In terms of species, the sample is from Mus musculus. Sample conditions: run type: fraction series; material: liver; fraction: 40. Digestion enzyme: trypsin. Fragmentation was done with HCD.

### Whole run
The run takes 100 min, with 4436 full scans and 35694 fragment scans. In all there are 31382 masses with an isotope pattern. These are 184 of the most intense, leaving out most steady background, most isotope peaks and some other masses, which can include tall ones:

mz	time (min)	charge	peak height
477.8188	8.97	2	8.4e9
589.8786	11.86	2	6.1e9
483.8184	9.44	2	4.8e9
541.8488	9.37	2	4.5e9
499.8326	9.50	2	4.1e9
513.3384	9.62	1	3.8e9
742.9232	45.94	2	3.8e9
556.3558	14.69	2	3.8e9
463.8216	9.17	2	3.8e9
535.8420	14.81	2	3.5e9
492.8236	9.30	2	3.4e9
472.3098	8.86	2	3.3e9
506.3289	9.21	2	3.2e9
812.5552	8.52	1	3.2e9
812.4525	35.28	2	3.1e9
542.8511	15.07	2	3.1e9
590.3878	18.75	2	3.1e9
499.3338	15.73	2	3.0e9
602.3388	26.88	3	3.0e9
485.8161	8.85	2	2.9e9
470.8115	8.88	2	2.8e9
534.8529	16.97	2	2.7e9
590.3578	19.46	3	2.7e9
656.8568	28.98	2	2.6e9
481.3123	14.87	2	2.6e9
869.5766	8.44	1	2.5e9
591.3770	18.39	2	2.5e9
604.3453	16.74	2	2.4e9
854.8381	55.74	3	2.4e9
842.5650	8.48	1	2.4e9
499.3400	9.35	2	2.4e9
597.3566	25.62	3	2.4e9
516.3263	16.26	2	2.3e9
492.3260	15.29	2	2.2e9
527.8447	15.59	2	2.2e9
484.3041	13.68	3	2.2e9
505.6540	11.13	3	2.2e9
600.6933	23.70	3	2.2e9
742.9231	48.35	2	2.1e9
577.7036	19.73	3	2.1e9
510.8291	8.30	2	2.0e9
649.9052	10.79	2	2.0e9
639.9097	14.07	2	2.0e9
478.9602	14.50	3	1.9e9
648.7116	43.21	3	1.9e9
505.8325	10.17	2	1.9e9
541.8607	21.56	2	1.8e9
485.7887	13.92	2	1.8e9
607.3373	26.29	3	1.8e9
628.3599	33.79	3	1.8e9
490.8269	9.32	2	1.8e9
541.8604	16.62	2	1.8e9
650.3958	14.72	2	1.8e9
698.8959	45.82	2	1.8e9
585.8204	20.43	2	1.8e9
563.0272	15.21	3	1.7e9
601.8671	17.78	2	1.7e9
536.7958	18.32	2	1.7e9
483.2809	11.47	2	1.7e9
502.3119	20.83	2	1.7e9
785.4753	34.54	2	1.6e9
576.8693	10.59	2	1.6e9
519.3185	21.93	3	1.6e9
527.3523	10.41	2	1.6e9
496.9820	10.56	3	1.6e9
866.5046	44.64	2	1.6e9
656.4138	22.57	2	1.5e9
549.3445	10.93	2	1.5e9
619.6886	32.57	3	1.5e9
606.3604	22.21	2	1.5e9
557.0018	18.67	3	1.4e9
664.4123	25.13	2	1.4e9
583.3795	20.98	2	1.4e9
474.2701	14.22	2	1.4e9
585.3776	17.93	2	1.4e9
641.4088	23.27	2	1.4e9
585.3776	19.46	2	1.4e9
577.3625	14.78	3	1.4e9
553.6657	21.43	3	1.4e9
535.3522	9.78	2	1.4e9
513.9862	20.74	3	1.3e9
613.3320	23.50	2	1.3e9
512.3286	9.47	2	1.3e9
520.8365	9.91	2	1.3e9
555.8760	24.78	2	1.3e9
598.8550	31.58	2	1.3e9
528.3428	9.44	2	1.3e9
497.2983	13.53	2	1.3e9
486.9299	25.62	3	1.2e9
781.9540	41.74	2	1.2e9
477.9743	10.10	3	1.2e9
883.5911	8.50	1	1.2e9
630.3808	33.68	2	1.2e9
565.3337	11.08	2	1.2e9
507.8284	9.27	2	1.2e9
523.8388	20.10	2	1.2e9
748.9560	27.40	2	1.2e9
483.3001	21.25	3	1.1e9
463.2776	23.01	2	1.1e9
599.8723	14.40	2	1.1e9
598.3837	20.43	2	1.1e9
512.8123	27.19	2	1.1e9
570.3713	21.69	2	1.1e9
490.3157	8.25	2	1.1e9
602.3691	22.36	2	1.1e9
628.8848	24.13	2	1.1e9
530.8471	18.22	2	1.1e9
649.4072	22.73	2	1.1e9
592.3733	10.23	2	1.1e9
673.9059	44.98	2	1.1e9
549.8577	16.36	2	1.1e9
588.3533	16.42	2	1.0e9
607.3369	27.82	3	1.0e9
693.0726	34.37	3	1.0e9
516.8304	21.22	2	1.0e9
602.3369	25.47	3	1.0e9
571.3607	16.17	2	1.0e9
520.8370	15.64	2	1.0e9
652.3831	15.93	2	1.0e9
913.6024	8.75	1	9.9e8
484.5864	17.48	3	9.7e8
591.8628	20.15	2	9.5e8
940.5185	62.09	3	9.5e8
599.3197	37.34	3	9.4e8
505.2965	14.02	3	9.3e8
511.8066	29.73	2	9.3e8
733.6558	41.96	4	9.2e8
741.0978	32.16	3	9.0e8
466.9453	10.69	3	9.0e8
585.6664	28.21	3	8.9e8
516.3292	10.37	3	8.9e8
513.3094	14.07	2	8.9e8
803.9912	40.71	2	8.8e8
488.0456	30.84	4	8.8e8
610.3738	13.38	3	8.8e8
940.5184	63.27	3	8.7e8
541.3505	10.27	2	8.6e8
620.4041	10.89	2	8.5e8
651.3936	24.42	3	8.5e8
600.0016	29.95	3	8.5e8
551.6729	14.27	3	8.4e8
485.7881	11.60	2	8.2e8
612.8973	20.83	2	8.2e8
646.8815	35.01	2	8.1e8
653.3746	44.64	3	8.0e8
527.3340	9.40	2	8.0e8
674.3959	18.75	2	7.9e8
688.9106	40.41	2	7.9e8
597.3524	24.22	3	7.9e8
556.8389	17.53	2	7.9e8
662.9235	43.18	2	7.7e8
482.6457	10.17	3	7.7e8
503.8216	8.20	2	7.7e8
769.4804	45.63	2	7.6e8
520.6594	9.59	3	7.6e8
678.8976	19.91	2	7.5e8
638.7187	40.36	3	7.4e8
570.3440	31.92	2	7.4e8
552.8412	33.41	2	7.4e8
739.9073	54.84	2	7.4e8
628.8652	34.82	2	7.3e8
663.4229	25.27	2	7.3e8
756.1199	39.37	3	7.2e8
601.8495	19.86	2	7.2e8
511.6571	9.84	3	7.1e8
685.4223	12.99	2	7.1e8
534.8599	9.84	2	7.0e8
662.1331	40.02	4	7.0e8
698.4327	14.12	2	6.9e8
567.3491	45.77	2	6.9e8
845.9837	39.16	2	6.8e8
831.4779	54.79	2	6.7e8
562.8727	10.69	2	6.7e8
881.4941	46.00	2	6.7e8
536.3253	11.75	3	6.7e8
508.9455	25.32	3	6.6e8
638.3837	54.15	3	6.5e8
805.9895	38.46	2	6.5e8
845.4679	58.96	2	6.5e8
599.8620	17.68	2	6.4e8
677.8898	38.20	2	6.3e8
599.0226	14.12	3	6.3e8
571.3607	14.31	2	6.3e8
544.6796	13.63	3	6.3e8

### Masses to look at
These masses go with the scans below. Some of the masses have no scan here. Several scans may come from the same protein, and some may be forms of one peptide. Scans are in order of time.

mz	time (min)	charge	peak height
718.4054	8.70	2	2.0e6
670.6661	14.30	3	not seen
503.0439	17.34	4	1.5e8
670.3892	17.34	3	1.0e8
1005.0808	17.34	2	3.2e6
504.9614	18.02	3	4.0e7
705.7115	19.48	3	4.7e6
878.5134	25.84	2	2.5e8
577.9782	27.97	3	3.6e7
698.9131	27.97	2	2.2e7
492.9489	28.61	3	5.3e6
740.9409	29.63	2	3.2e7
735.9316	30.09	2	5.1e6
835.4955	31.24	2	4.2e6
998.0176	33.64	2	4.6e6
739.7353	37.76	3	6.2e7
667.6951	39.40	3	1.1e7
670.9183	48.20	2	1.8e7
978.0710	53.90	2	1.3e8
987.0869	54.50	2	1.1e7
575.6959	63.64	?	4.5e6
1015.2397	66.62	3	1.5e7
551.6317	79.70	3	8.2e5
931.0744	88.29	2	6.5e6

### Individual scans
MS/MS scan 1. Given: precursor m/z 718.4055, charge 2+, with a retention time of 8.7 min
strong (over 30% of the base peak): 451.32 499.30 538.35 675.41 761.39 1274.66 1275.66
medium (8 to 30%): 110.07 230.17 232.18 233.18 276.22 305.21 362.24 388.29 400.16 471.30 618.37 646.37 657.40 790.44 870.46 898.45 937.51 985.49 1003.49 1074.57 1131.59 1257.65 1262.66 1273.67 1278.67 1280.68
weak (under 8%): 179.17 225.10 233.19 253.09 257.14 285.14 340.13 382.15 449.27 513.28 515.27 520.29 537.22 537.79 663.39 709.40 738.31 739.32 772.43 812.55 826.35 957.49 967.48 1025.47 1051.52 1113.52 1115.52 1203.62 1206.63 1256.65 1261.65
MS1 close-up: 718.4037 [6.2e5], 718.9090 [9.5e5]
Peak annotations: 451.32 is y1 +K(tmtpro) | 538.35 is y2 +S | 675.41 is y3 +H | 790.44 is y4 +D | 937.51 is y5 +F | 1074.57 is y6 +H | 537.79 is y6^2 | 362.24 is b1 +(tmtpro)-G | 499.30 is b2 +H | 646.37 is b3 +F | 761.39 is b4 +D | 898.45 is b5 +H | 985.49 is b6 +S | 657.40 is y3-H2O | 772.43 is y4-H2O | 967.48 is b6-H2O | 471.30 is a2 | 618.37 is a3 | 870.46 is a5 | 957.49 is a6 | 709.40 is precursor-H2O^2 | 225.10 is internal-HS | 253.09 is internal-DH | 257.14 is internal-HF-CO | 285.14 is internal-HF | 340.13 is internal-DHS | 400.16 is internal-HFD | 537.22 is internal-HFDH | 110.07 is H immonium | 305.21 is intact tag
Shortlist:
#1 (tmtpro)-GHFDHSK(tmtpro) - firm
Source protein: Surfeit locus protein 1 (Surf1, P09925)

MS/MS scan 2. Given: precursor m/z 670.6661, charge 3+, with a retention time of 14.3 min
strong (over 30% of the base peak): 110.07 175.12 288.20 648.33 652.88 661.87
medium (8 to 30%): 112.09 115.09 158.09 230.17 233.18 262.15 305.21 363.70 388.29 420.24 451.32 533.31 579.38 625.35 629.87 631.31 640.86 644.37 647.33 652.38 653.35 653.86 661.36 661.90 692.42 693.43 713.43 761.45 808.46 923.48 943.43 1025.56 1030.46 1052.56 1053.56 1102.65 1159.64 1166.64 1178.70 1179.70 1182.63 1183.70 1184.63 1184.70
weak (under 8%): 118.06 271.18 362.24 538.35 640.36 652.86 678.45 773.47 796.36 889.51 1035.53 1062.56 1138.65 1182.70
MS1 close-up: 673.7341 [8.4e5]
Peak annotations: 175.12 is y1 +R | 262.15 is y2 +S | 796.36 is y7 | 943.43 is y8 +F | 1030.46 is y9 +S | 362.24 is b1 +(tmtpro)-G | 158.09 is y1-NH3 | 363.70 is b5-H2O^2 | 110.07 is H immonium | 112.09 is R-NH3 immonium | 305.21 is intact tag
Shortlist:
#1 (tmtpro)-GHSASVHSFAFSNDSR - good
Source protein: Transducin beta-like protein 2 (Tbl2, Q9R099)

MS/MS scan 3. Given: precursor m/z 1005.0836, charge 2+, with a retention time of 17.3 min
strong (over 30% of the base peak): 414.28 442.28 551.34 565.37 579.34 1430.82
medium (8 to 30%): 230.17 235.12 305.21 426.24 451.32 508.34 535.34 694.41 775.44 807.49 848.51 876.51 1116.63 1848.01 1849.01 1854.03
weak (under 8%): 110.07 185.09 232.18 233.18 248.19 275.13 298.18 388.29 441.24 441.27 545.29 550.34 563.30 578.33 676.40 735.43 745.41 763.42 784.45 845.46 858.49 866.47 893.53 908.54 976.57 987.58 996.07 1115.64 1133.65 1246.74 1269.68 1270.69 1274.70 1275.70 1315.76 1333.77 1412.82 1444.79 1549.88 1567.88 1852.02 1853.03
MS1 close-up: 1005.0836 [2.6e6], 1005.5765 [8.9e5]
Peak annotations: 451.32 is y1 +K(tmtpro) | 508.34 is y2 +G | 565.37 is y3 +G | 694.41 is y4 +E | 807.49 is y5 +L | 908.54 is y6 +T | 1133.65 is y8 +QP | 1246.74 is y9 +I | 1333.77 is y10 +S | 1430.82 is y11 +P | 1567.88 is y12 +H | 784.45 is y12^2 | 442.28 is b1 +(tmtpro)-H | 579.34 is b2 +H | 763.42 is b4 +PS | 876.51 is b5 +I | 1315.76 is b9 | 1444.79 is b10 +E | 676.40 is y4-H2O | 987.58 is y7-H2O | 1115.64 is y8-H2O | 1116.63 is y8-NH3 | 1412.82 is y11-H2O | 1549.88 is y12-H2O | 775.44 is y12-H2O^2 | 745.41 is b4-H2O | 858.49 is b5-H2O | 414.28 is a1 | 551.34 is a2 | 735.43 is a4 | 848.51 is a5 | 996.07 is precursor-H2O^2 | 185.09 is internal-PS | 235.12 is internal-HP | 298.18 is internal-PSI | 426.24 is internal-PSIQ | 441.24 is internal-PTLE | 110.07 is H immonium | 305.21 is intact tag
Shortlist:
#1 (tmtpro)-HHPSIQPTLEGGK(tmtpro) - firm
Source protein: Electron transfer flavoprotein-ubiquinone oxidoreductase, mitochondrial (Etfdh, Q921G7)

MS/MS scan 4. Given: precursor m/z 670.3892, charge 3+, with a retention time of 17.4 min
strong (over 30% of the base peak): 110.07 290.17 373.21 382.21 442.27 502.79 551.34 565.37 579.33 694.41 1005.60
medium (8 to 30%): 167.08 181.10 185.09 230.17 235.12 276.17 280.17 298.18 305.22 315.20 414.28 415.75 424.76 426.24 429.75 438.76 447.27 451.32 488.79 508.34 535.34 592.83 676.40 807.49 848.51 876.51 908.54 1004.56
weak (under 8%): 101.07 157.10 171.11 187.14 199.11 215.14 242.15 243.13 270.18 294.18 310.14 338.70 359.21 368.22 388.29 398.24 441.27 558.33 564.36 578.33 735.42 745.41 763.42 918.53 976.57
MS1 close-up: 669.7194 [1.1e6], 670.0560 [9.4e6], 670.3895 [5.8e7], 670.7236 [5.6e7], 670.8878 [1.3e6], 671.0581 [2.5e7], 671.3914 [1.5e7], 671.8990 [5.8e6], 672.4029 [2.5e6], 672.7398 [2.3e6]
The same neutral mass as scan 3, in a different charge state and at about the same time. The peaks in common include scan 3's b4, b5, y1, y2, y3, y4, y5 and y6.
Peak annotations: 451.32 is y1 +K(tmtpro) | 508.34 is y2 +G | 565.37 is y3 +G | 694.41 is y4 +E | 807.49 is y5 +L | 908.54 is y6 +T | 1005.60 is y7 +P | 442.27 is b1 +(tmtpro)-H | 579.33 is b2 +H | 290.17 is b2^2 | 338.70 is b3^2 +P | 763.42 is b4 +S | 382.21 is b4^2 | 876.51 is b5 +I | 438.76 is b5^2 | 1004.56 is b6 +Q | 502.79 is b6^2 | 676.40 is y4-H2O | 558.33 is y8-H2O^2 | 745.41 is b4-H2O | 373.21 is b4-H2O^2 | 429.75 is b5-H2O^2 | 592.83 is b8-H2O^2 | 414.28 is a1 | 551.34 is a2 | 735.42 is a4 | 848.51 is a5 | 976.57 is a6 | 157.10 is internal-PS-CO | 167.08 is internal-PS-H2O | 171.11 is internal-PT-CO | 181.10 is internal-PT-H2O | 185.09 is internal-PS | 187.14 is internal-TL-CO | 199.11 is internal-PT | 215.14 is internal-TL | 235.12 is internal-HP | 242.15 is internal-IQ | 243.13 is internal-LE | 280.17 is internal-PSI-H2O | 298.18 is internal-PSI | 426.24 is internal-PSIQ | 101.07 is Q immonium | 110.07 is H immonium | 305.22 is intact tag
Shortlist:
#1 (tmtpro)-HHPSIQPTLEGGK(tmtpro) - firm
Source protein: Electron transfer flavoprotein-ubiquinone oxidoreductase, mitochondrial (Etfdh, Q921G7)

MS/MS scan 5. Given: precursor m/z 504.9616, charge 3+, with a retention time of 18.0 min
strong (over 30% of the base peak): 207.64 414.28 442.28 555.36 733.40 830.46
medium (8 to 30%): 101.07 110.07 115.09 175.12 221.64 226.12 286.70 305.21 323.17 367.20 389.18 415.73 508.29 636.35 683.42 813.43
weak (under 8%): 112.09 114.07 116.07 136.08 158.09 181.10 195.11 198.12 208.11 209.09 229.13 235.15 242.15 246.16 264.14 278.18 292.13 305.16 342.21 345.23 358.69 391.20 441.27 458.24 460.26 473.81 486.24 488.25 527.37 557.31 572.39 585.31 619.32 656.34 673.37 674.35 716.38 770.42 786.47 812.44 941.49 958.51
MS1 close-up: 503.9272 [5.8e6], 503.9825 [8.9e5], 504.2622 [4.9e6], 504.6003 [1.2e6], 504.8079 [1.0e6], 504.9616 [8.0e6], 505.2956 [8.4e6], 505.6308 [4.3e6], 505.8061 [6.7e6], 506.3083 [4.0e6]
Peak annotations: 175.12 is y1 +R | 246.16 is y2 +A | 345.23 is y3 +V | 508.29 is y4 +Y | 636.35 is y5 +Q | 733.40 is y6 +P | 367.20 is y6^2 | 830.46 is y7 +P | 415.73 is y7^2 | 958.51 is y8 +Q | 442.28 is b1 +(tmtpro)-H | 221.64 is b1^2 | 555.36 is b2 +L | 278.18 is b2^2 | 683.42 is b3 +Q | 342.21 is b3^2 | 158.09 is y1-NH3 | 229.13 is y2-NH3 | 619.32 is y5-NH3 | 716.38 is y6-NH3 | 358.69 is y6-NH3^2 | 813.43 is y7-NH3 | 941.49 is y8-NH3 | 414.28 is a1 | 527.37 is a2 | 195.11 is internal-PP | 198.12 is internal-QP-CO | 226.12 is internal-QP | 242.15 is internal-LQ | 264.14 is internal-QY-CO | 292.13 is internal-QY | 323.17 is internal-QPP | 389.18 is internal-PQY | 391.20 is internal-QYV | 486.24 is internal-PPQY | 488.25 is internal-PQYV | 585.31 is internal-PPQYV | 656.34 is internal-PPQYVA | 101.07 is Q immonium | 110.07 is H immonium | 112.09 is R-NH3 immonium | 136.08 is Y immonium | 305.21 is intact tag
Shortlist:
#1 (tmtpro)-HLQPPQYVAR - firm
Source protein: Protein FAM83H (Fam83h, Q148V8)

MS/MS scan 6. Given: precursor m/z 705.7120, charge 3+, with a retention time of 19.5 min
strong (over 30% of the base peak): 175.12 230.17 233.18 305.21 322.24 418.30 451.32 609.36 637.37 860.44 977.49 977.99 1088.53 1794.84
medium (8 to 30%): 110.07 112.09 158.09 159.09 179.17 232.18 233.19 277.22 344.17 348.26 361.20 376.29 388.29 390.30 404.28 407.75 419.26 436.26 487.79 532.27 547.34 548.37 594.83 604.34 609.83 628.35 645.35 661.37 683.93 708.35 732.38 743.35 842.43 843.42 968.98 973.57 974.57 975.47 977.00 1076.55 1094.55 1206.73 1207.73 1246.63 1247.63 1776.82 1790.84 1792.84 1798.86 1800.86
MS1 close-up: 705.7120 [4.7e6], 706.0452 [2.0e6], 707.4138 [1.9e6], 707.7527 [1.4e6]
Peak annotations: 175.12 is y1 +R | 361.20 is y2 +W | 532.27 is y4 +GN | 645.35 is y5 +L | 732.38 is y6 +S | 860.44 is y7 +Q | 975.47 is y8 +D | 419.26 is b1 +(tmtpro)-N | 708.35 is b4 +SSD | 628.35 is b6^2 +K(tmtpro)D | 158.09 is y1-NH3 | 344.17 is y2-NH3 | 842.43 is y7-H2O | 843.42 is y7-NH3 | 112.09 is R-NH3 immonium | 159.09 is W immonium | 305.21 is intact tag
Shortlist:
#1 (tmtpro)-NSSDK(tmtpro)DQSLGNWR - firm
Source protein: Lamin-B2 (Lmnb2, P21619)

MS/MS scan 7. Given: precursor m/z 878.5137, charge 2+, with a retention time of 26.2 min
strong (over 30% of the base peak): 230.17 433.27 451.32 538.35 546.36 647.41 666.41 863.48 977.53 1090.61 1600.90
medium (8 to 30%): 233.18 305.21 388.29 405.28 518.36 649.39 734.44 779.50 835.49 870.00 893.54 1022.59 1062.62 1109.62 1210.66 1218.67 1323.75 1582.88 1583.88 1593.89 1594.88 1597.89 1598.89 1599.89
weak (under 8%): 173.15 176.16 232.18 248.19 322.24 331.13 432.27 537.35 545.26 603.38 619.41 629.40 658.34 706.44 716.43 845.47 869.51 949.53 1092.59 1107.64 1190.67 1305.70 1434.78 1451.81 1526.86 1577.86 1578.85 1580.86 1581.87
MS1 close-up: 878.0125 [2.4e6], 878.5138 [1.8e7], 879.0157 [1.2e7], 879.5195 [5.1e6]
Peak annotations: 451.32 is y1 +K(tmtpro) | 538.35 is y2 +S | 666.41 is y3 +Q | 779.50 is y4 +L | 893.54 is y5 +N | 1022.59 is y6 +E | 1109.62 is y7 +S | 1210.66 is y8 +T | 1323.75 is y9 +L | 433.27 is b1 +(tmtpro)-Q | 546.36 is b2 +L | 647.41 is b3 +T | 734.44 is b4 +S | 863.48 is b5 +E | 977.53 is b6 +N | 1090.61 is b7 +L | 1218.67 is b8 +Q | 1305.70 is b9 +S | 649.39 is y3-NH3 | 1092.59 is y7-NH3 | 629.40 is b3-H2O | 716.43 is b4-H2O | 845.47 is b5-H2O | 405.28 is a1 | 518.36 is a2 | 619.41 is a3 | 706.44 is a4 | 835.49 is a5 | 949.53 is a6 | 1062.62 is a7 | 1190.67 is a8 | 869.51 is precursor-H2O^2 | 870.00 is precursor-NH3^2 | 331.13 is internal-SEN | 305.21 is intact tag
Shortlist:
#1 (tmtpro)-QLTSENLQSK(tmtpro) - firm
Source protein: Electron transfer flavoprotein-ubiquinone oxidoreductase, mitochondrial (Etfdh, Q921G7)

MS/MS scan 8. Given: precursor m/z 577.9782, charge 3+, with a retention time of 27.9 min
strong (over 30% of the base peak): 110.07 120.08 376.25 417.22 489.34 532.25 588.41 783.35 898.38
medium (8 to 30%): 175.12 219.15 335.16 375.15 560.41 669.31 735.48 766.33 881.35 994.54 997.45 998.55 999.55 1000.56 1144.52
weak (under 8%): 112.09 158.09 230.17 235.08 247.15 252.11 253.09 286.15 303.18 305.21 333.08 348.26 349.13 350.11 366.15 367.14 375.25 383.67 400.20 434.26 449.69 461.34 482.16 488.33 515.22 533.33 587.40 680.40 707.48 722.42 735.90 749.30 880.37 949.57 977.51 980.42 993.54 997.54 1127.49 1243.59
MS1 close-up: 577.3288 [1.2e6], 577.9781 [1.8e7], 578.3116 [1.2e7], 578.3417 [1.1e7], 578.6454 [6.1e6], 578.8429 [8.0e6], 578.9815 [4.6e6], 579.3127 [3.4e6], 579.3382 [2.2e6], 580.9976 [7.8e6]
Peak annotations: 175.12 is y1 +R | 303.18 is y2 +Q | 417.22 is y3 +N | 532.25 is y4 +D | 669.31 is y5 +H | 335.16 is y5^2 | 783.35 is y6 +N | 898.38 is y7 +D | 449.69 is y7^2 | 997.45 is y8 +V | 1144.52 is y9 +F | 1243.59 is y10 +V | 376.25 is b1 +(tmtpro)-A | 489.34 is b2 +L | 588.41 is b3 +V | 735.48 is b4 +F | 949.57 is b6 +VD | 158.09 is y1-NH3 | 286.15 is y2-NH3 | 400.20 is y3-NH3 | 515.22 is y4-NH3 | 766.33 is y6-NH3 | 383.67 is y6-NH3^2 | 880.37 is y7-H2O | 881.35 is y7-NH3 | 980.42 is y8-NH3 | 1127.49 is y9-NH3 | 348.26 is a1 | 461.34 is a2 | 560.41 is a3 | 707.48 is a4 | 219.15 is internal-VF-CO | 247.15 is internal-VF | 252.11 is internal-NH | 253.09 is internal-HD | 367.14 is internal-DNH | 482.16 is internal-DNHD | 110.07 is H immonium | 112.09 is R-NH3 immonium | 120.08 is F immonium | 305.21 is intact tag
Shortlist:
#1 (tmtpro)-ALVFVDNHDNQR - firm
Source protein: Alpha-amylase 1 (Amy1, P00687) (or a close relative)

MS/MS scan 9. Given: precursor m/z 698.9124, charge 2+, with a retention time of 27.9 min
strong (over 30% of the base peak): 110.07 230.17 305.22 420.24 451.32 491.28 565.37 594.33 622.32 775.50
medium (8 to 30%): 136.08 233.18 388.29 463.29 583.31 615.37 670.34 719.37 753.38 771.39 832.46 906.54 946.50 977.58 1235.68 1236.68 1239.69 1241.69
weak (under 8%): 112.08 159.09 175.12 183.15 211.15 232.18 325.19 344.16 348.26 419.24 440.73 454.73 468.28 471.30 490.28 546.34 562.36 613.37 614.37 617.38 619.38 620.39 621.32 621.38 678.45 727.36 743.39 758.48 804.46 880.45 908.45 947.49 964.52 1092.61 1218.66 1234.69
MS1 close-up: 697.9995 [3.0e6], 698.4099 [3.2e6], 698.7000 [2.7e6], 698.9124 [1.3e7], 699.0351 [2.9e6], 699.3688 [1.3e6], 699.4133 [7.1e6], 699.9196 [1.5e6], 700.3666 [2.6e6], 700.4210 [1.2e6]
Peak annotations: 451.32 is y1 +K(tmtpro) | 565.37 is y2 +N | 678.45 is y3 +I | 775.50 is y4 +P | 906.54 is y5 +M | 977.58 is y6 +A | 420.24 is b1 +(tmtpro)-D | 491.28 is b2 +A | 622.32 is b3 +M | 719.37 is b4 +P | 832.46 is b5 +I | 946.50 is b6 +N | 758.48 is y4-NH3 | 463.29 is a2 | 594.33 is a3 | 804.46 is a5 | 183.15 is internal-PI-CO | 211.15 is internal-PI | 325.19 is internal-PIN | 305.22 is intact tag
Shortlist:
#1 (tmtpro)-DAMPINK(tmtpro) - firm
Source protein: ATP-dependent zinc metalloprotease YME1L1 (Yme1l1, O88967)

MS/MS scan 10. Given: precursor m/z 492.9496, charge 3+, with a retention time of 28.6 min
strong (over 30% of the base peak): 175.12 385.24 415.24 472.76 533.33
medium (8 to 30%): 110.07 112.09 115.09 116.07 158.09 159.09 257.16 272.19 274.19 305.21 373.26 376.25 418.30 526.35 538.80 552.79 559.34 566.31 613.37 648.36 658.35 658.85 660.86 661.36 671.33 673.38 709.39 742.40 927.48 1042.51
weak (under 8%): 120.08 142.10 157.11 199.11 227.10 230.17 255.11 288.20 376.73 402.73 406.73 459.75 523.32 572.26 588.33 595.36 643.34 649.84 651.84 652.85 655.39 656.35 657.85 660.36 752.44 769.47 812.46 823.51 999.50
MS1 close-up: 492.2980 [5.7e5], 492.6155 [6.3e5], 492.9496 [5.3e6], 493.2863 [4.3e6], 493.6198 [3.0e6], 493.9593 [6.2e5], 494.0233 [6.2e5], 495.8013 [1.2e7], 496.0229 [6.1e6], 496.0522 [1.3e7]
Peak annotations: 175.12 is y1 +R | 274.19 is y2 +V | 373.26 is y3 +V | 559.34 is y4 +W | 673.38 is y5 +N | 415.24 is y6^2 +R | 472.76 is y7^2 +D | 418.30 is b1 +(tmtpro)-L | 533.33 is b2 +D | 648.36 is b3 +D | 402.73 is b4^2 +R | 459.75 is b5^2 +N | 552.79 is b6^2 +W | 157.11 is y1-H2O | 158.09 is y1-NH3 | 257.16 is y2-NH3 | 656.35 is y5-NH3 | 812.46 is y6-NH3 | 406.73 is y6-NH3^2 | 927.48 is y7-NH3 | 1042.51 is y8-NH3 | 572.26 is internal-DRNW | 112.09 is R-NH3 immonium | 159.09 is W immonium | 305.21 is intact tag
Shortlist:
#1 (tmtpro)-LDDRNWVVR - firm
Source protein: Polynucleotide 5'-hydroxyl-kinase NOL9 (Nol9, Q3TZX8)

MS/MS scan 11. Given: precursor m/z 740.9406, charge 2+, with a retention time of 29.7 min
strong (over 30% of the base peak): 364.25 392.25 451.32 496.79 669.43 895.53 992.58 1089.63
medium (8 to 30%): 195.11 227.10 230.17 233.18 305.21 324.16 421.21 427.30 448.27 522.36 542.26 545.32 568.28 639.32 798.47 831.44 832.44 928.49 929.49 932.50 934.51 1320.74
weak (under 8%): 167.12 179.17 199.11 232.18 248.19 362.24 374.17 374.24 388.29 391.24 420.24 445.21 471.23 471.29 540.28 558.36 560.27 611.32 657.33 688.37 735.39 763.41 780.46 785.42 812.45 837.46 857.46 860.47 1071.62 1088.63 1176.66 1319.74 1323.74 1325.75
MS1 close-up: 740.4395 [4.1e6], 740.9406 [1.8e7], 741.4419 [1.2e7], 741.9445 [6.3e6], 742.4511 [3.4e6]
Peak annotations: 451.32 is y1 +K(tmtpro) | 522.36 is y2 +A | 669.43 is y3 +F | 798.47 is y4 +E | 895.53 is y5 +P | 448.27 is y5^2 | 992.58 is y6 +P | 496.79 is y6^2 | 1089.63 is y7 +P | 545.32 is y7^2 | 392.25 is b1 +(tmtpro)-S | 812.45 is b5 | 780.46 is y4-H2O | 1071.62 is y7-H2O | 471.29 is b2-H2O | 364.25 is a1 | 558.36 is a3 | 167.12 is internal-PP-CO | 195.11 is internal-PP | 199.11 is internal-PE-CO | 227.10 is internal-PE | 324.16 is internal-PPE | 374.17 is internal-PEF | 421.21 is internal-PPPE | 445.21 is internal-PEFA | 471.23 is internal-PPEF | 542.26 is internal-PPEFA | 568.28 is internal-PPPEF | 639.32 is internal-PPPEFA | 305.21 is intact tag
Shortlist:
#1 (tmtpro)-SPPPEFAK(tmtpro) - firm
Source protein: Importin subunit alpha-5 (Kpna1, Q60960)

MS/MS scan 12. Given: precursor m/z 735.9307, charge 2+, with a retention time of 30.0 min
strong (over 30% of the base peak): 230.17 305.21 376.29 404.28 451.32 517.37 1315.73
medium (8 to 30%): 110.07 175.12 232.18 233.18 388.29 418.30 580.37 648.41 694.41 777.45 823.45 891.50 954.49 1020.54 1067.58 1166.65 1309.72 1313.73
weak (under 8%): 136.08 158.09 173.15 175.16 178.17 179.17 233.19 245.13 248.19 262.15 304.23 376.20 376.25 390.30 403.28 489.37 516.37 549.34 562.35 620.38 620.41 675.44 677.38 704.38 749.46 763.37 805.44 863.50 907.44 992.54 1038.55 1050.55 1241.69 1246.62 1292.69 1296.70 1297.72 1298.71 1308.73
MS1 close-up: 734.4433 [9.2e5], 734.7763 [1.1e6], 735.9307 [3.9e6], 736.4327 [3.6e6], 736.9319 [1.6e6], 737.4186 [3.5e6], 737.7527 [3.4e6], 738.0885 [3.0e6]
Peak annotations: 451.32 is y1 +K(tmtpro) | 580.37 is y2 +E | 694.41 is y3 +N | 823.45 is y4 +E | 954.49 is y5 +M | 1067.58 is y6 +L | 404.28 is b1 +(tmtpro)-V | 517.37 is b2 +L | 648.41 is b3 +M | 777.45 is b4 +E | 891.50 is b5 +N | 1020.54 is b6 +E | 562.35 is y2-H2O | 677.38 is y3-NH3 | 805.44 is y4-H2O | 1050.55 is y6-NH3 | 376.29 is a1 | 489.37 is a2 | 620.41 is a3 | 749.46 is a4 | 863.50 is a5 | 992.54 is a6 | 245.13 is internal-LM | 305.21 is intact tag
Shortlist:
#1 (tmtpro)-VLMENEK(tmtpro) - firm
Source protein: Cyclin-dependent kinase 9 (Cdk9, Q99J95)

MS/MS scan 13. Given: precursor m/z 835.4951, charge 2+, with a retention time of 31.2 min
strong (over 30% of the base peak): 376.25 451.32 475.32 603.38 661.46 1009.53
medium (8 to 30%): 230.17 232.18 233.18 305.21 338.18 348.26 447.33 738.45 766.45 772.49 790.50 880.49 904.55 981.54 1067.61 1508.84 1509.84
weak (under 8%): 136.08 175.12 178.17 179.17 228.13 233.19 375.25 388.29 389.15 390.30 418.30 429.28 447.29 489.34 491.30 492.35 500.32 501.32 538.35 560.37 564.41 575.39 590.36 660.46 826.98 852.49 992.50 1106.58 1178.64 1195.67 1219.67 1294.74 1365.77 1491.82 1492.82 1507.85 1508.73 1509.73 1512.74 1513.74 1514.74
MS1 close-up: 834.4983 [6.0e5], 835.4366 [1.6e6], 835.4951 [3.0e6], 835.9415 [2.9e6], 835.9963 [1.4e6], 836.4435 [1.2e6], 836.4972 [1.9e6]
Peak annotations: 451.32 is y1 +K(tmtpro) | 564.41 is y2 +L | 661.46 is y3 +P | 790.50 is y4 +E | 904.55 is y5 +N | 1067.61 is y6 +Y | 1195.67 is y7 +Q | 1294.74 is y8 +V | 376.25 is b1 +(tmtpro)-A | 475.32 is b2 +V | 603.38 is b3 +Q | 766.45 is b4 +Y | 880.49 is b5 +N | 1009.53 is b6 +E | 1106.58 is b7 +P | 1219.67 is b8 +L | 772.49 is y4-H2O | 1178.64 is y7-NH3 | 992.50 is b6-NH3 | 348.26 is a1 | 447.33 is a2 | 575.39 is a3 | 738.45 is a4 | 852.49 is a5 | 981.54 is a6 | 826.98 is precursor-NH3^2 | 228.13 is internal-VQ | 136.08 is Y immonium | 305.21 is intact tag
Shortlist:
#1 (tmtpro)-AVQYNEPLK(tmtpro) - firm
Source protein: Protein RRP5 homolog (Pdcd11, Q6NS46)

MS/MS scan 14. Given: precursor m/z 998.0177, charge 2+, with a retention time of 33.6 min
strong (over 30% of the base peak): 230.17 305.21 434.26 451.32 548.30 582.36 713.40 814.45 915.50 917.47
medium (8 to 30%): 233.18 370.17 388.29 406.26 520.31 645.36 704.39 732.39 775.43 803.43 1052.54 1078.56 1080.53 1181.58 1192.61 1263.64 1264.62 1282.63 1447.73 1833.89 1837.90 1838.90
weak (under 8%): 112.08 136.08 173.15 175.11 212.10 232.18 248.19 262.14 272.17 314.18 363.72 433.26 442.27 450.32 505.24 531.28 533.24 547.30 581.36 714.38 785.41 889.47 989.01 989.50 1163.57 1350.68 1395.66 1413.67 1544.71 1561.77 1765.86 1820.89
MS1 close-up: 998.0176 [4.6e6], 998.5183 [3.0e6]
Peak annotations: 451.32 is y1 +K(tmtpro) | 582.36 is y2 +M | 713.40 is y3 +M | 814.45 is y4 +T | 915.50 is y5 +T | 1078.56 is y6 +Y | 1192.61 is y7 +N | 1263.64 is y8 +A | 1350.68 is y9 +S | 1447.73 is y10 +P | 1561.77 is y11 +N | 434.26 is b1 +(tmtpro)-E | 548.30 is b2 +N | 645.36 is b3 +P | 732.39 is b4 +S | 803.43 is b5 +A | 917.47 is b6 +N | 1080.53 is b7 +Y | 1181.58 is b8 +T | 1282.63 is b9 +T | 1413.67 is b10 +M | 1544.71 is b11 +M | 531.28 is b2-NH3 | 714.38 is b4-H2O | 785.41 is b5-H2O | 1163.57 is b8-H2O | 1264.62 is b9-H2O | 1395.66 is b10-H2O | 406.26 is a1 | 520.31 is a2 | 704.39 is a4 | 775.43 is a5 | 889.47 is a6 | 1052.54 is a7 | 989.01 is precursor-H2O^2 | 989.50 is precursor-NH3^2 | 212.10 is internal-NP | 370.17 is internal-NPSA | 533.24 is internal-PSANY | 136.08 is Y immonium | 305.21 is intact tag
Shortlist:
#1 (tmtpro)-ENPSANYTTMMK(tmtpro) - firm
Source protein: Sulfotransferase 1 family member D1 (Sult1d1, Q3UZZ6)

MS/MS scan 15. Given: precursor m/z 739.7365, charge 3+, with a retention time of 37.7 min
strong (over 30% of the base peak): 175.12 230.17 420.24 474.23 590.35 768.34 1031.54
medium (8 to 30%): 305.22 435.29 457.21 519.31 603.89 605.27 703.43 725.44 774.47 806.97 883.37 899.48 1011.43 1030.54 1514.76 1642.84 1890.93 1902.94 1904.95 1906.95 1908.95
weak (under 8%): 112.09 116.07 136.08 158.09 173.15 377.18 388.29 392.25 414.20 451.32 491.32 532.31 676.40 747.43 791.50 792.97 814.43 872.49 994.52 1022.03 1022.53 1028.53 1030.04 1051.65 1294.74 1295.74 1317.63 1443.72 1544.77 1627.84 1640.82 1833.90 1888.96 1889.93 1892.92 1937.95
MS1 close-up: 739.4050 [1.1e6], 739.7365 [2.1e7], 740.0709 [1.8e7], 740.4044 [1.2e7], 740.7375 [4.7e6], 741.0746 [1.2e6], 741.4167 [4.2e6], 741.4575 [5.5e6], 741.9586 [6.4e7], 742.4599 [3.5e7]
Peak annotations: 175.12 is y1 +R | 377.18 is y3 +SD | 474.23 is y4 +P | 605.27 is y5 +M | 768.34 is y6 +Y | 883.37 is y7 +D | 1011.43 is y8 +Q | 1443.72 is y9 +K(tmtpro) | 1514.76 is y10 +A | 1627.84 is y11 +L | 814.43 is y11^2 | 899.48 is y13^2 +VA | 420.24 is b1 +(tmtpro)-D | 519.31 is b2 +V | 590.35 is b3 +A | 703.43 is b4 +L | 774.47 is b5 +A | 603.89 is b6^2 +K(tmtpro) | 725.44 is b8^2 +QD | 806.97 is b9^2 +Y | 872.49 is b10^2 +M | 158.09 is y1-NH3 | 457.21 is y4-NH3 | 392.25 is a1 | 491.32 is a2 | 676.40 is internal-K(tmtpro)QD | 747.43 is internal-AK(tmtpro)QD | 112.09 is R-NH3 immonium | 136.08 is Y immonium | 305.22 is intact tag
Shortlist:
#1 (tmtpro)-DVALAK(tmtpro)QDYMPSDR - firm
Source protein: Phytanoyl-CoA dioxygenase, peroxisomal (Phyh, O35386)

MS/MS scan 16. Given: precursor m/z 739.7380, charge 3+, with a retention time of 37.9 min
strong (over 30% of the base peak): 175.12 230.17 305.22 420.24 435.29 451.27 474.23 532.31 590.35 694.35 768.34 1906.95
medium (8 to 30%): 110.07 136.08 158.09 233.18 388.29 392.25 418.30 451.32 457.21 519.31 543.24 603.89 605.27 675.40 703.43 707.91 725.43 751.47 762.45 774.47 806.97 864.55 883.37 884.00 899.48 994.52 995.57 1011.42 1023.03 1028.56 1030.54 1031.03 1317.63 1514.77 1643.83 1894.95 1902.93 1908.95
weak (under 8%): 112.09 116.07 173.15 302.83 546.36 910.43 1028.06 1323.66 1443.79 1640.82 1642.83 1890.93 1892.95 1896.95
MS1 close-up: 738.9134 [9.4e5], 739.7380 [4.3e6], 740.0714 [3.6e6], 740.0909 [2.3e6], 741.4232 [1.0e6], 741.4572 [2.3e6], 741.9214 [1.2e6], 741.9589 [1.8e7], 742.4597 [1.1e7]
Same precursor as scan 15 and at about the same time. The peaks in common include that scan's y1, y4, y5, y6, y7, y8, y10 and y13^2.
Peak annotations: 175.12 is y1 +R | 474.23 is y4 +PSD | 605.27 is y5 +M | 768.34 is y6 +Y | 883.37 is y7 +D | 1011.42 is y8 +Q | 1514.77 is y10 +AK(tmtpro) | 899.48 is y13^2 +VAL | 420.24 is b1 +(tmtpro)-D | 519.31 is b2 +V | 590.35 is b3 +A | 703.43 is b4 +L | 774.47 is b5 +A | 603.89 is b6^2 +K(tmtpro) | 725.43 is b8^2 +QD | 806.97 is b9^2 +Y | 158.09 is y1-NH3 | 457.21 is y4-NH3 | 392.25 is a1 | 112.09 is R-NH3 immonium | 136.08 is Y immonium | 305.22 is intact tag
Shortlist:
#1 (tmtpro)-DVALAK(tmtpro)QDYMPSDR - firm
Source protein: Phytanoyl-CoA dioxygenase, peroxisomal (Phyh, O35386)

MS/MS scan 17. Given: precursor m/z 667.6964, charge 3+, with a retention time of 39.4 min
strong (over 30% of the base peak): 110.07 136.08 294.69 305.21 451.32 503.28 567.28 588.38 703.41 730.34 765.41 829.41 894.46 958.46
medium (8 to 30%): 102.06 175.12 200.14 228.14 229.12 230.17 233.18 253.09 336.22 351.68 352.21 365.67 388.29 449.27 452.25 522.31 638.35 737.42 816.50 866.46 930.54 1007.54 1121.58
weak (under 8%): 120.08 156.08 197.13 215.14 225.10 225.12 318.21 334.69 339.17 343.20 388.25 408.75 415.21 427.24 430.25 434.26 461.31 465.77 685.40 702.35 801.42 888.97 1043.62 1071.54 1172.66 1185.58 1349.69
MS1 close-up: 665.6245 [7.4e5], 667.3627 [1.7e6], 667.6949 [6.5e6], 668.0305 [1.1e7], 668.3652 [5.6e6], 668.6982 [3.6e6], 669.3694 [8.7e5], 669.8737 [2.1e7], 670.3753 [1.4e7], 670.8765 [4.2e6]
Peak annotations: 451.32 is y1 +K(tmtpro) | 588.38 is y2 +H | 294.69 is y2^2 | 703.41 is y3 +D | 352.21 is y3^2 | 816.50 is y4 +I | 408.75 is y4^2 | 930.54 is y5 +N | 465.77 is y5^2 | 1043.62 is y6 +I | 522.31 is y6^2 | 1172.66 is y7 +E | 452.25 is b1 +(tmtpro)-M(ox) | 567.28 is b2 +D | 730.34 is b3 +Y | 829.41 is b4 +V | 958.46 is b5 +E | 1071.54 is b6 +I | 1185.58 is b7 +N | 685.40 is y3-H2O | 343.20 is y3-H2O^2 | 503.28 is b2-CH4SO | 765.41 is b4-CH4SO | 894.46 is b5-CH4SO | 1007.54 is b6-CH4SO | 1121.58 is b7-CH4SO | 1349.69 is b9-CH4SO | 702.35 is a3 | 801.42 is a4 | 200.14 is internal-IN-CO | 225.10 is internal-DH-CO | 228.14 is internal-IN | 229.12 is internal-VE | 253.09 is internal-DH | 102.06 is E immonium | 110.07 is H immonium | 136.08 is Y immonium | 305.21 is intact tag
Shortlist:
#1 (tmtpro)-M(ox)DYVEINIDHK(tmtpro) - firm
Source protein: Vigilin (Hdlbp, Q8VDJ3)

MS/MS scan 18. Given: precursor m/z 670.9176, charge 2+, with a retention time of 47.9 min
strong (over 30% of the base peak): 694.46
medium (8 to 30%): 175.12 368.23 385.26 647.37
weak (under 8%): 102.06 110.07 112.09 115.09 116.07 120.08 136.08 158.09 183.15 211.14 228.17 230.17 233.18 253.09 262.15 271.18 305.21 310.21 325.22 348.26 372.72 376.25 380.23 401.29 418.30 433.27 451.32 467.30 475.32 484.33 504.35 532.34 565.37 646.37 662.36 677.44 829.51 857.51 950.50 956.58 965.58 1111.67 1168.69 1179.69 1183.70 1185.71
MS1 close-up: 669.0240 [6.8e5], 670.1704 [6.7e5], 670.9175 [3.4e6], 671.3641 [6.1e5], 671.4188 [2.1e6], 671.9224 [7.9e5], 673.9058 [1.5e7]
Peak annotations: 175.12 is y1 +R | 385.26 is y3 +PL | 484.33 is y4 +V | 694.46 is y6 +PL | 965.58 is y9 +GVD | 376.25 is b1 +(tmtpro)-A | 433.27 is b2 +G | 532.34 is b3 +V | 647.37 is b4 +D | 857.51 is b6 +PL | 956.58 is b7 +V | 158.09 is y1-NH3 | 271.18 is y2-NH3 | 368.23 is y3-NH3 | 467.30 is y4-NH3 | 677.44 is y6-NH3 | 348.26 is a1 | 504.35 is a3 | 829.51 is a6 | 183.15 is internal-PL-CO | 211.14 is internal-PL | 310.21 is internal-PLV | 112.09 is R-NH3 immonium | 305.21 is intact tag
Shortlist:
#1 (tmtpro)-AGVDPLVPLR - firm
Source protein: N-acetyl-D-glucosamine kinase (Nagk, Q9QZ08)

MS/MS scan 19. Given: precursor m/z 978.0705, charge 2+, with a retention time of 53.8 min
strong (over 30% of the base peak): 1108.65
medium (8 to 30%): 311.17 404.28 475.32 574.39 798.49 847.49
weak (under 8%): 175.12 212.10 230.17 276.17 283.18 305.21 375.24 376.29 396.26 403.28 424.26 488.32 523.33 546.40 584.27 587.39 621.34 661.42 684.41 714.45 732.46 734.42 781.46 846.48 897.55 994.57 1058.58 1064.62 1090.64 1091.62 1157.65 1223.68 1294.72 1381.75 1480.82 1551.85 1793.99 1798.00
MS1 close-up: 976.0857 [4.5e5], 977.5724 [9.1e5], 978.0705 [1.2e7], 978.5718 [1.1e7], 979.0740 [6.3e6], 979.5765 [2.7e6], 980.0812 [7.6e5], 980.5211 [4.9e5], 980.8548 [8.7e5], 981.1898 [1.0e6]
Peak annotations: 175.12 is y1 +R | 276.17 is y2 +T | 375.24 is y3 +V | 488.32 is y4 +I | 587.39 is y5 +V | 798.49 is y7 +PN | 897.55 is y8 +V | 1108.65 is y10 +PN | 1223.68 is y11 +D | 1294.72 is y12 +A | 1381.75 is y13 +S | 1480.82 is y14 +V | 1551.85 is y15 +A | 404.28 is b1 +(tmtpro)-V | 475.32 is b2 +A | 574.39 is b3 +V | 661.42 is b4 +S | 732.46 is b5 +A | 847.49 is b6 +D | 1058.58 is b8 +PN | 1157.65 is b9 +V | 684.41 is y6-NH3 | 781.46 is y7-NH3 | 994.57 is y9-NH3 | 1090.64 is y10-H2O | 1091.62 is y10-NH3 | 714.45 is b5-H2O | 376.29 is a1 | 546.40 is a3 | 212.10 is internal-PN | 311.17 is internal-PNV | 424.26 is internal-PNVI | 523.33 is internal-PNVIV | 621.34 is internal-PNVPNV | 305.21 is intact tag
Shortlist:
#1 (tmtpro)-VAVSADPNVPNVIVTR - firm
Source protein: Rho GDP-dissociation inhibitor 1 (Arhgdia, Q99PT1)

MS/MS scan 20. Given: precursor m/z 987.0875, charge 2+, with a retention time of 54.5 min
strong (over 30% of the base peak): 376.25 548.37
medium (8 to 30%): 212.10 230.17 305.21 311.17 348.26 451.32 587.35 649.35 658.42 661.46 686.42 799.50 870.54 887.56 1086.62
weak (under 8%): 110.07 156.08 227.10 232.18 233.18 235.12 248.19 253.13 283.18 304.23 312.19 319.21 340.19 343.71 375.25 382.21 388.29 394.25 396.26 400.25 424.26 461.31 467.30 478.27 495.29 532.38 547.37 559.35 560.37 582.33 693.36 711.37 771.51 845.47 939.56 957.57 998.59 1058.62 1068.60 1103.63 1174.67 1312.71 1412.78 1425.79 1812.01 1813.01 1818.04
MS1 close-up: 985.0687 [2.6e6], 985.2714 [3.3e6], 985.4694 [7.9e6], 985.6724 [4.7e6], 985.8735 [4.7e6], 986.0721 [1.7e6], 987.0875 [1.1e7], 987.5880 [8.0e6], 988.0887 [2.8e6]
Peak annotations: 451.32 is y1 +K(tmtpro) | 548.37 is y2 +P | 661.46 is y3 +I | 887.56 is y5 +PE | 1103.63 is y7 +SE | 1174.67 is y8 +A | 376.25 is b1 +(tmtpro)-A | 587.35 is b3 +PN | 686.42 is b4 +V | 799.50 is b5 +L | 870.54 is b6 +A | 957.57 is b7 +S | 1086.62 is b8 +E | 1312.71 is b10 +PE | 1425.79 is b11 +I | 998.59 is y6-H2O | 939.56 is b7-H2O | 1068.60 is b8-H2O | 348.26 is a1 | 559.35 is a3 | 658.42 is a4 | 771.51 is a5 | 1058.62 is a8 | 212.10 is internal-PN | 227.10 is internal-EP | 311.17 is internal-PNV | 340.19 is internal-PEI | 424.26 is internal-PNVL | 495.29 is internal-PNVLA | 582.33 is internal-PNVLAS | 305.21 is intact tag
Shortlist:
#1 (tmtpro)-APNVLASEPEIPK(tmtpro) - firm
Source protein: Adenylate kinase 2, mitochondrial (Ak2, Q9WTP6)

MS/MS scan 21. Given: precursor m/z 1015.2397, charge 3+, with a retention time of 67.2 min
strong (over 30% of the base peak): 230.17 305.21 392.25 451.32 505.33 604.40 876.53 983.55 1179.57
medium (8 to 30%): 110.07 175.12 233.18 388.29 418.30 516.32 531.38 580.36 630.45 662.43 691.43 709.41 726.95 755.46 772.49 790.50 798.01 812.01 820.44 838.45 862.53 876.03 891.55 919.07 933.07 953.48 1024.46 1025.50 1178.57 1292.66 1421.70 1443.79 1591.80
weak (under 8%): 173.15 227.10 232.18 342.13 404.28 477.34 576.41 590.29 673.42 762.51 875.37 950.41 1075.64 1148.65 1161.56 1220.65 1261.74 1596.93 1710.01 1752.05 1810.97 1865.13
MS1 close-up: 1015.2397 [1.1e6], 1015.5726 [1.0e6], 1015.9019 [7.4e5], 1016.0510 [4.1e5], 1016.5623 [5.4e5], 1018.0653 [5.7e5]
Peak annotations: 451.32 is y1 +K(tmtpro) | 580.36 is y2 +E | 709.41 is y3 +E | 838.45 is y4 +E | 953.48 is y5 +D | 1179.57 is y7 +PE | 590.29 is y7^2 | 1292.66 is y8 +L | 1421.70 is y9 +E | 1591.80 is y11 +GL | 1220.65 is y16^2 | 392.25 is b1 +(tmtpro)-S | 505.33 is b2 +L | 604.40 is b3 +V | 691.43 is b4 +S | 790.50 is b5 +V | 891.55 is b6 +T | 662.43 is b7^2 +K(tmtpro) | 726.95 is b8^2 +E | 755.46 is b9^2 +G | 812.01 is b10^2 +L | 1752.05 is b11 +E | 876.53 is b11^2 | 1865.13 is b12 +L | 933.07 is b12^2 | 820.44 is y4-H2O | 1161.56 is y7-H2O | 673.42 is b4-H2O | 772.49 is b5-H2O | 477.34 is a2 | 576.41 is a3 | 762.51 is a5 | 227.10 is internal-PE | 342.13 is internal-PED | 305.21 is intact tag
Shortlist:
#1 (tmtpro)-SLVSVTK(tmtpro)EGLELPEDEEEK(tmtpro) - firm
Source protein: Heat shock protein HSP 90-beta (Hsp90ab1, P11499)

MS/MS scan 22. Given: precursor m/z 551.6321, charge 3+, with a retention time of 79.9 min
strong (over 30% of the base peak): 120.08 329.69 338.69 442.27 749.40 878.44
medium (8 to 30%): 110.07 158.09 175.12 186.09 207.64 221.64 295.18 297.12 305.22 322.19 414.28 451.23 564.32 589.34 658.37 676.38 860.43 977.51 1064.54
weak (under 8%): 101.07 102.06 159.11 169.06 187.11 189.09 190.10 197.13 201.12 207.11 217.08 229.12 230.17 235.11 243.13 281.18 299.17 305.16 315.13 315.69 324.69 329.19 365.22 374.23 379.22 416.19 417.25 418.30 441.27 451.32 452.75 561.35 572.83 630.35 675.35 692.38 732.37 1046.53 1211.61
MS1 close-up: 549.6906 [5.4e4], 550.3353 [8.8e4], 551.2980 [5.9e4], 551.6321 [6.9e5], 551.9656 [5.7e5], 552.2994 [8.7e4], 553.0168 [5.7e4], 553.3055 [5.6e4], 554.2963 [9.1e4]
Peak annotations: 175.12 is y1 +R | 322.19 is y2 +F | 451.23 is y3 +E | 564.32 is y4 +L | 692.38 is y5 +Q | 749.40 is y6 +G | 878.44 is y7 +E | 977.51 is y8 +V | 1064.54 is y9 +S | 1211.61 is y10 +F | 442.27 is b1 +(tmtpro)-H | 221.64 is b1^2 | 589.34 is b2 +F | 295.18 is b2^2 | 676.38 is b3 +S | 338.69 is b3^2 | 452.75 is b5^2 +VE | 158.09 is y1-NH3 | 305.16 is y2-NH3 | 675.35 is y5-NH3 | 732.37 is y6-NH3 | 860.43 is y7-H2O | 1046.53 is y9-H2O | 658.37 is b3-H2O | 329.69 is b3-H2O^2 | 379.22 is b4-H2O^2 | 414.28 is a1 | 561.35 is a2 | 159.11 is internal-SV-CO | 186.09 is internal-GQ | 187.11 is internal-SV | 201.12 is internal-VE-CO | 207.11 is internal-FS-CO | 229.12 is internal-VE | 235.11 is internal-FS | 243.13 is internal-LE | 297.12 is internal-EGQ-H2O | 299.17 is internal-GQL | 315.13 is internal-EGQ | 101.07 is Q immonium | 102.06 is E immonium | 110.07 is H immonium | 120.08 is F immonium | 305.22 is intact tag
Shortlist:
#1 (tmtpro)-HFSVEGQLEFR - firm
Source protein: Heat shock protein HSP 90-beta (Hsp90ab1, P11499) (or a close relative)

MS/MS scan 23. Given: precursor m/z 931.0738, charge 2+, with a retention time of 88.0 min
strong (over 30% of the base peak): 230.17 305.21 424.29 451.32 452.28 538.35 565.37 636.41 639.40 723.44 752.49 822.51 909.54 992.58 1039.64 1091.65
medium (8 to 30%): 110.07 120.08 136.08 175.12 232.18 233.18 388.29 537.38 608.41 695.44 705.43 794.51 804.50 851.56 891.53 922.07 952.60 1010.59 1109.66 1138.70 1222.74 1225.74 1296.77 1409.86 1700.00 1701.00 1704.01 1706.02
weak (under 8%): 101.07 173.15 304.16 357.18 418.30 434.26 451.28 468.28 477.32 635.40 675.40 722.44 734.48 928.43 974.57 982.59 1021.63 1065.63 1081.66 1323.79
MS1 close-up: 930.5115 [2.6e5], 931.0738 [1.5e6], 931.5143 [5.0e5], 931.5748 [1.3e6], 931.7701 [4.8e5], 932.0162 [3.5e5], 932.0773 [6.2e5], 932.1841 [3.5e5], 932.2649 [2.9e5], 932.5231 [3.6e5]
Peak annotations: 451.32 is y1 +K(tmtpro) | 538.35 is y2 +S | 639.40 is y3 +T | 752.49 is y4 +L | 851.56 is y5 +V | 952.60 is y6 +T | 1039.64 is y7 +S | 1138.70 is y8 +V | 1225.74 is y9 +S | 1296.77 is y10 +A | 1409.86 is y11 +L | 705.43 is y11^2 | 452.28 is b1 +(tmtpro)-F | 565.37 is b2 +L | 636.41 is b3 +A | 723.44 is b4 +S | 822.51 is b5 +V | 909.54 is b6 +S | 1010.59 is b7 +T | 1109.66 is b8 +V | 1222.74 is b9 +L | 1323.79 is b10 +T | 734.48 is y4-H2O | 1021.63 is y7-H2O | 804.50 is b5-H2O | 891.53 is b6-H2O | 992.58 is b7-H2O | 1091.65 is b8-H2O | 424.29 is a1 | 537.38 is a2 | 608.41 is a3 | 695.44 is a4 | 794.51 is a5 | 982.59 is a7 | 1081.66 is a8 | 922.07 is precursor-H2O^2 | 120.08 is F immonium | 305.21 is intact tag
Shortlist:
#1 (tmtpro)-FLASVSTVLTSK(tmtpro) - tentative
#2 (tmtpro)-FIASVSTVLTSK(tmtpro) - tentative
The I/L forms fit the peaks equally well.
Source protein: Hemoglobin subunit alpha (Hba, P01942) (or a close relative)

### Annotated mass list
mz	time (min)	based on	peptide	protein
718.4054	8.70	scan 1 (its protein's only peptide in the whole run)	(tmtpro)-GHFDHSK(tmtpro)	Surf1 (rests on one peptide)
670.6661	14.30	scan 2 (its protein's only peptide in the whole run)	(tmtpro)-GHSASVHSFAFSNDSR	Tbl2 (rests on one peptide)
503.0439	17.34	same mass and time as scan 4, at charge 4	(tmtpro)-HHPSIQPTLEGGK(tmtpro)	Etfdh
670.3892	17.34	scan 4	(tmtpro)-HHPSIQPTLEGGK(tmtpro)	Etfdh
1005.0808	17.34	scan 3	(tmtpro)-HHPSIQPTLEGGK(tmtpro)	Etfdh
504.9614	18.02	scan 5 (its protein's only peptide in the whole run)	(tmtpro)-HLQPPQYVAR	Fam83h (rests on one peptide)
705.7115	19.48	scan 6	(tmtpro)-NSSDK(tmtpro)DQSLGNWR	Lmnb2
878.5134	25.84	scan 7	(tmtpro)-QLTSENLQSK(tmtpro)	Etfdh
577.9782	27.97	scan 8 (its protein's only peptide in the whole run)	(tmtpro)-ALVFVDNHDNQR	Amy1 (or a close relative) (rests on one peptide)
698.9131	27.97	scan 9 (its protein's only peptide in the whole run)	(tmtpro)-DAMPINK(tmtpro)	Yme1l1 (rests on one peptide)
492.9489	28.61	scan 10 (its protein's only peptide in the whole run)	(tmtpro)-LDDRNWVVR	Nol9 (rests on one peptide)
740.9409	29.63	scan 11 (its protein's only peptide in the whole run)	(tmtpro)-SPPPEFAK(tmtpro)	Kpna1 (rests on one peptide)
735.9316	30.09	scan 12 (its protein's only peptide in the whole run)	(tmtpro)-VLMENEK(tmtpro)	Cdk9 (rests on one peptide)
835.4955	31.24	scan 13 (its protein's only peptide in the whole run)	(tmtpro)-AVQYNEPLK(tmtpro)	Pdcd11 (rests on one peptide)
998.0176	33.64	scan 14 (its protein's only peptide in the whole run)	(tmtpro)-ENPSANYTTMMK(tmtpro)	Sult1d1 (rests on one peptide)
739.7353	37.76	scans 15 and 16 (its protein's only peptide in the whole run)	(tmtpro)-DVALAK(tmtpro)QDYMPSDR	Phyh (rests on one peptide)
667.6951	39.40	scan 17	(tmtpro)-M(ox)DYVEINIDHK(tmtpro)	Hdlbp
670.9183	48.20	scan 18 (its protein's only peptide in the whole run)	(tmtpro)-AGVDPLVPLR	Nagk (rests on one peptide)
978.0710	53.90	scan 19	(tmtpro)-VAVSADPNVPNVIVTR	Arhgdia
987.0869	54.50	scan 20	(tmtpro)-APNVLASEPEIPK(tmtpro)	Ak2
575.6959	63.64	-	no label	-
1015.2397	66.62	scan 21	(tmtpro)-SLVSVTK(tmtpro)EGLELPEDEEEK(tmtpro)	Hsp90ab1
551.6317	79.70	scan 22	(tmtpro)-HFSVEGQLEFR	Hsp90ab1 (or a close relative)
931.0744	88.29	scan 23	(tmtpro)-FLASVSTVLTSK(tmtpro) (I or L uncertain)	Hba (or a close relative)

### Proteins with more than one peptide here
- Scans 3, 4 and 7: 2 peptides of Electron transfer flavoprotein-ubiquinone oxidoreductase, mitochondrial (Etfdh, Q921G7). These scans cover residues 344-356 and 416-425 of its 616 residues.
- Scans 21 and 22: 2 peptides of Heat shock protein HSP 90-beta (Hsp90ab1, P11499). These scans cover residues 320-330 and 532-550 of its 724 residues. 1 of the peptides could also come from a close relative.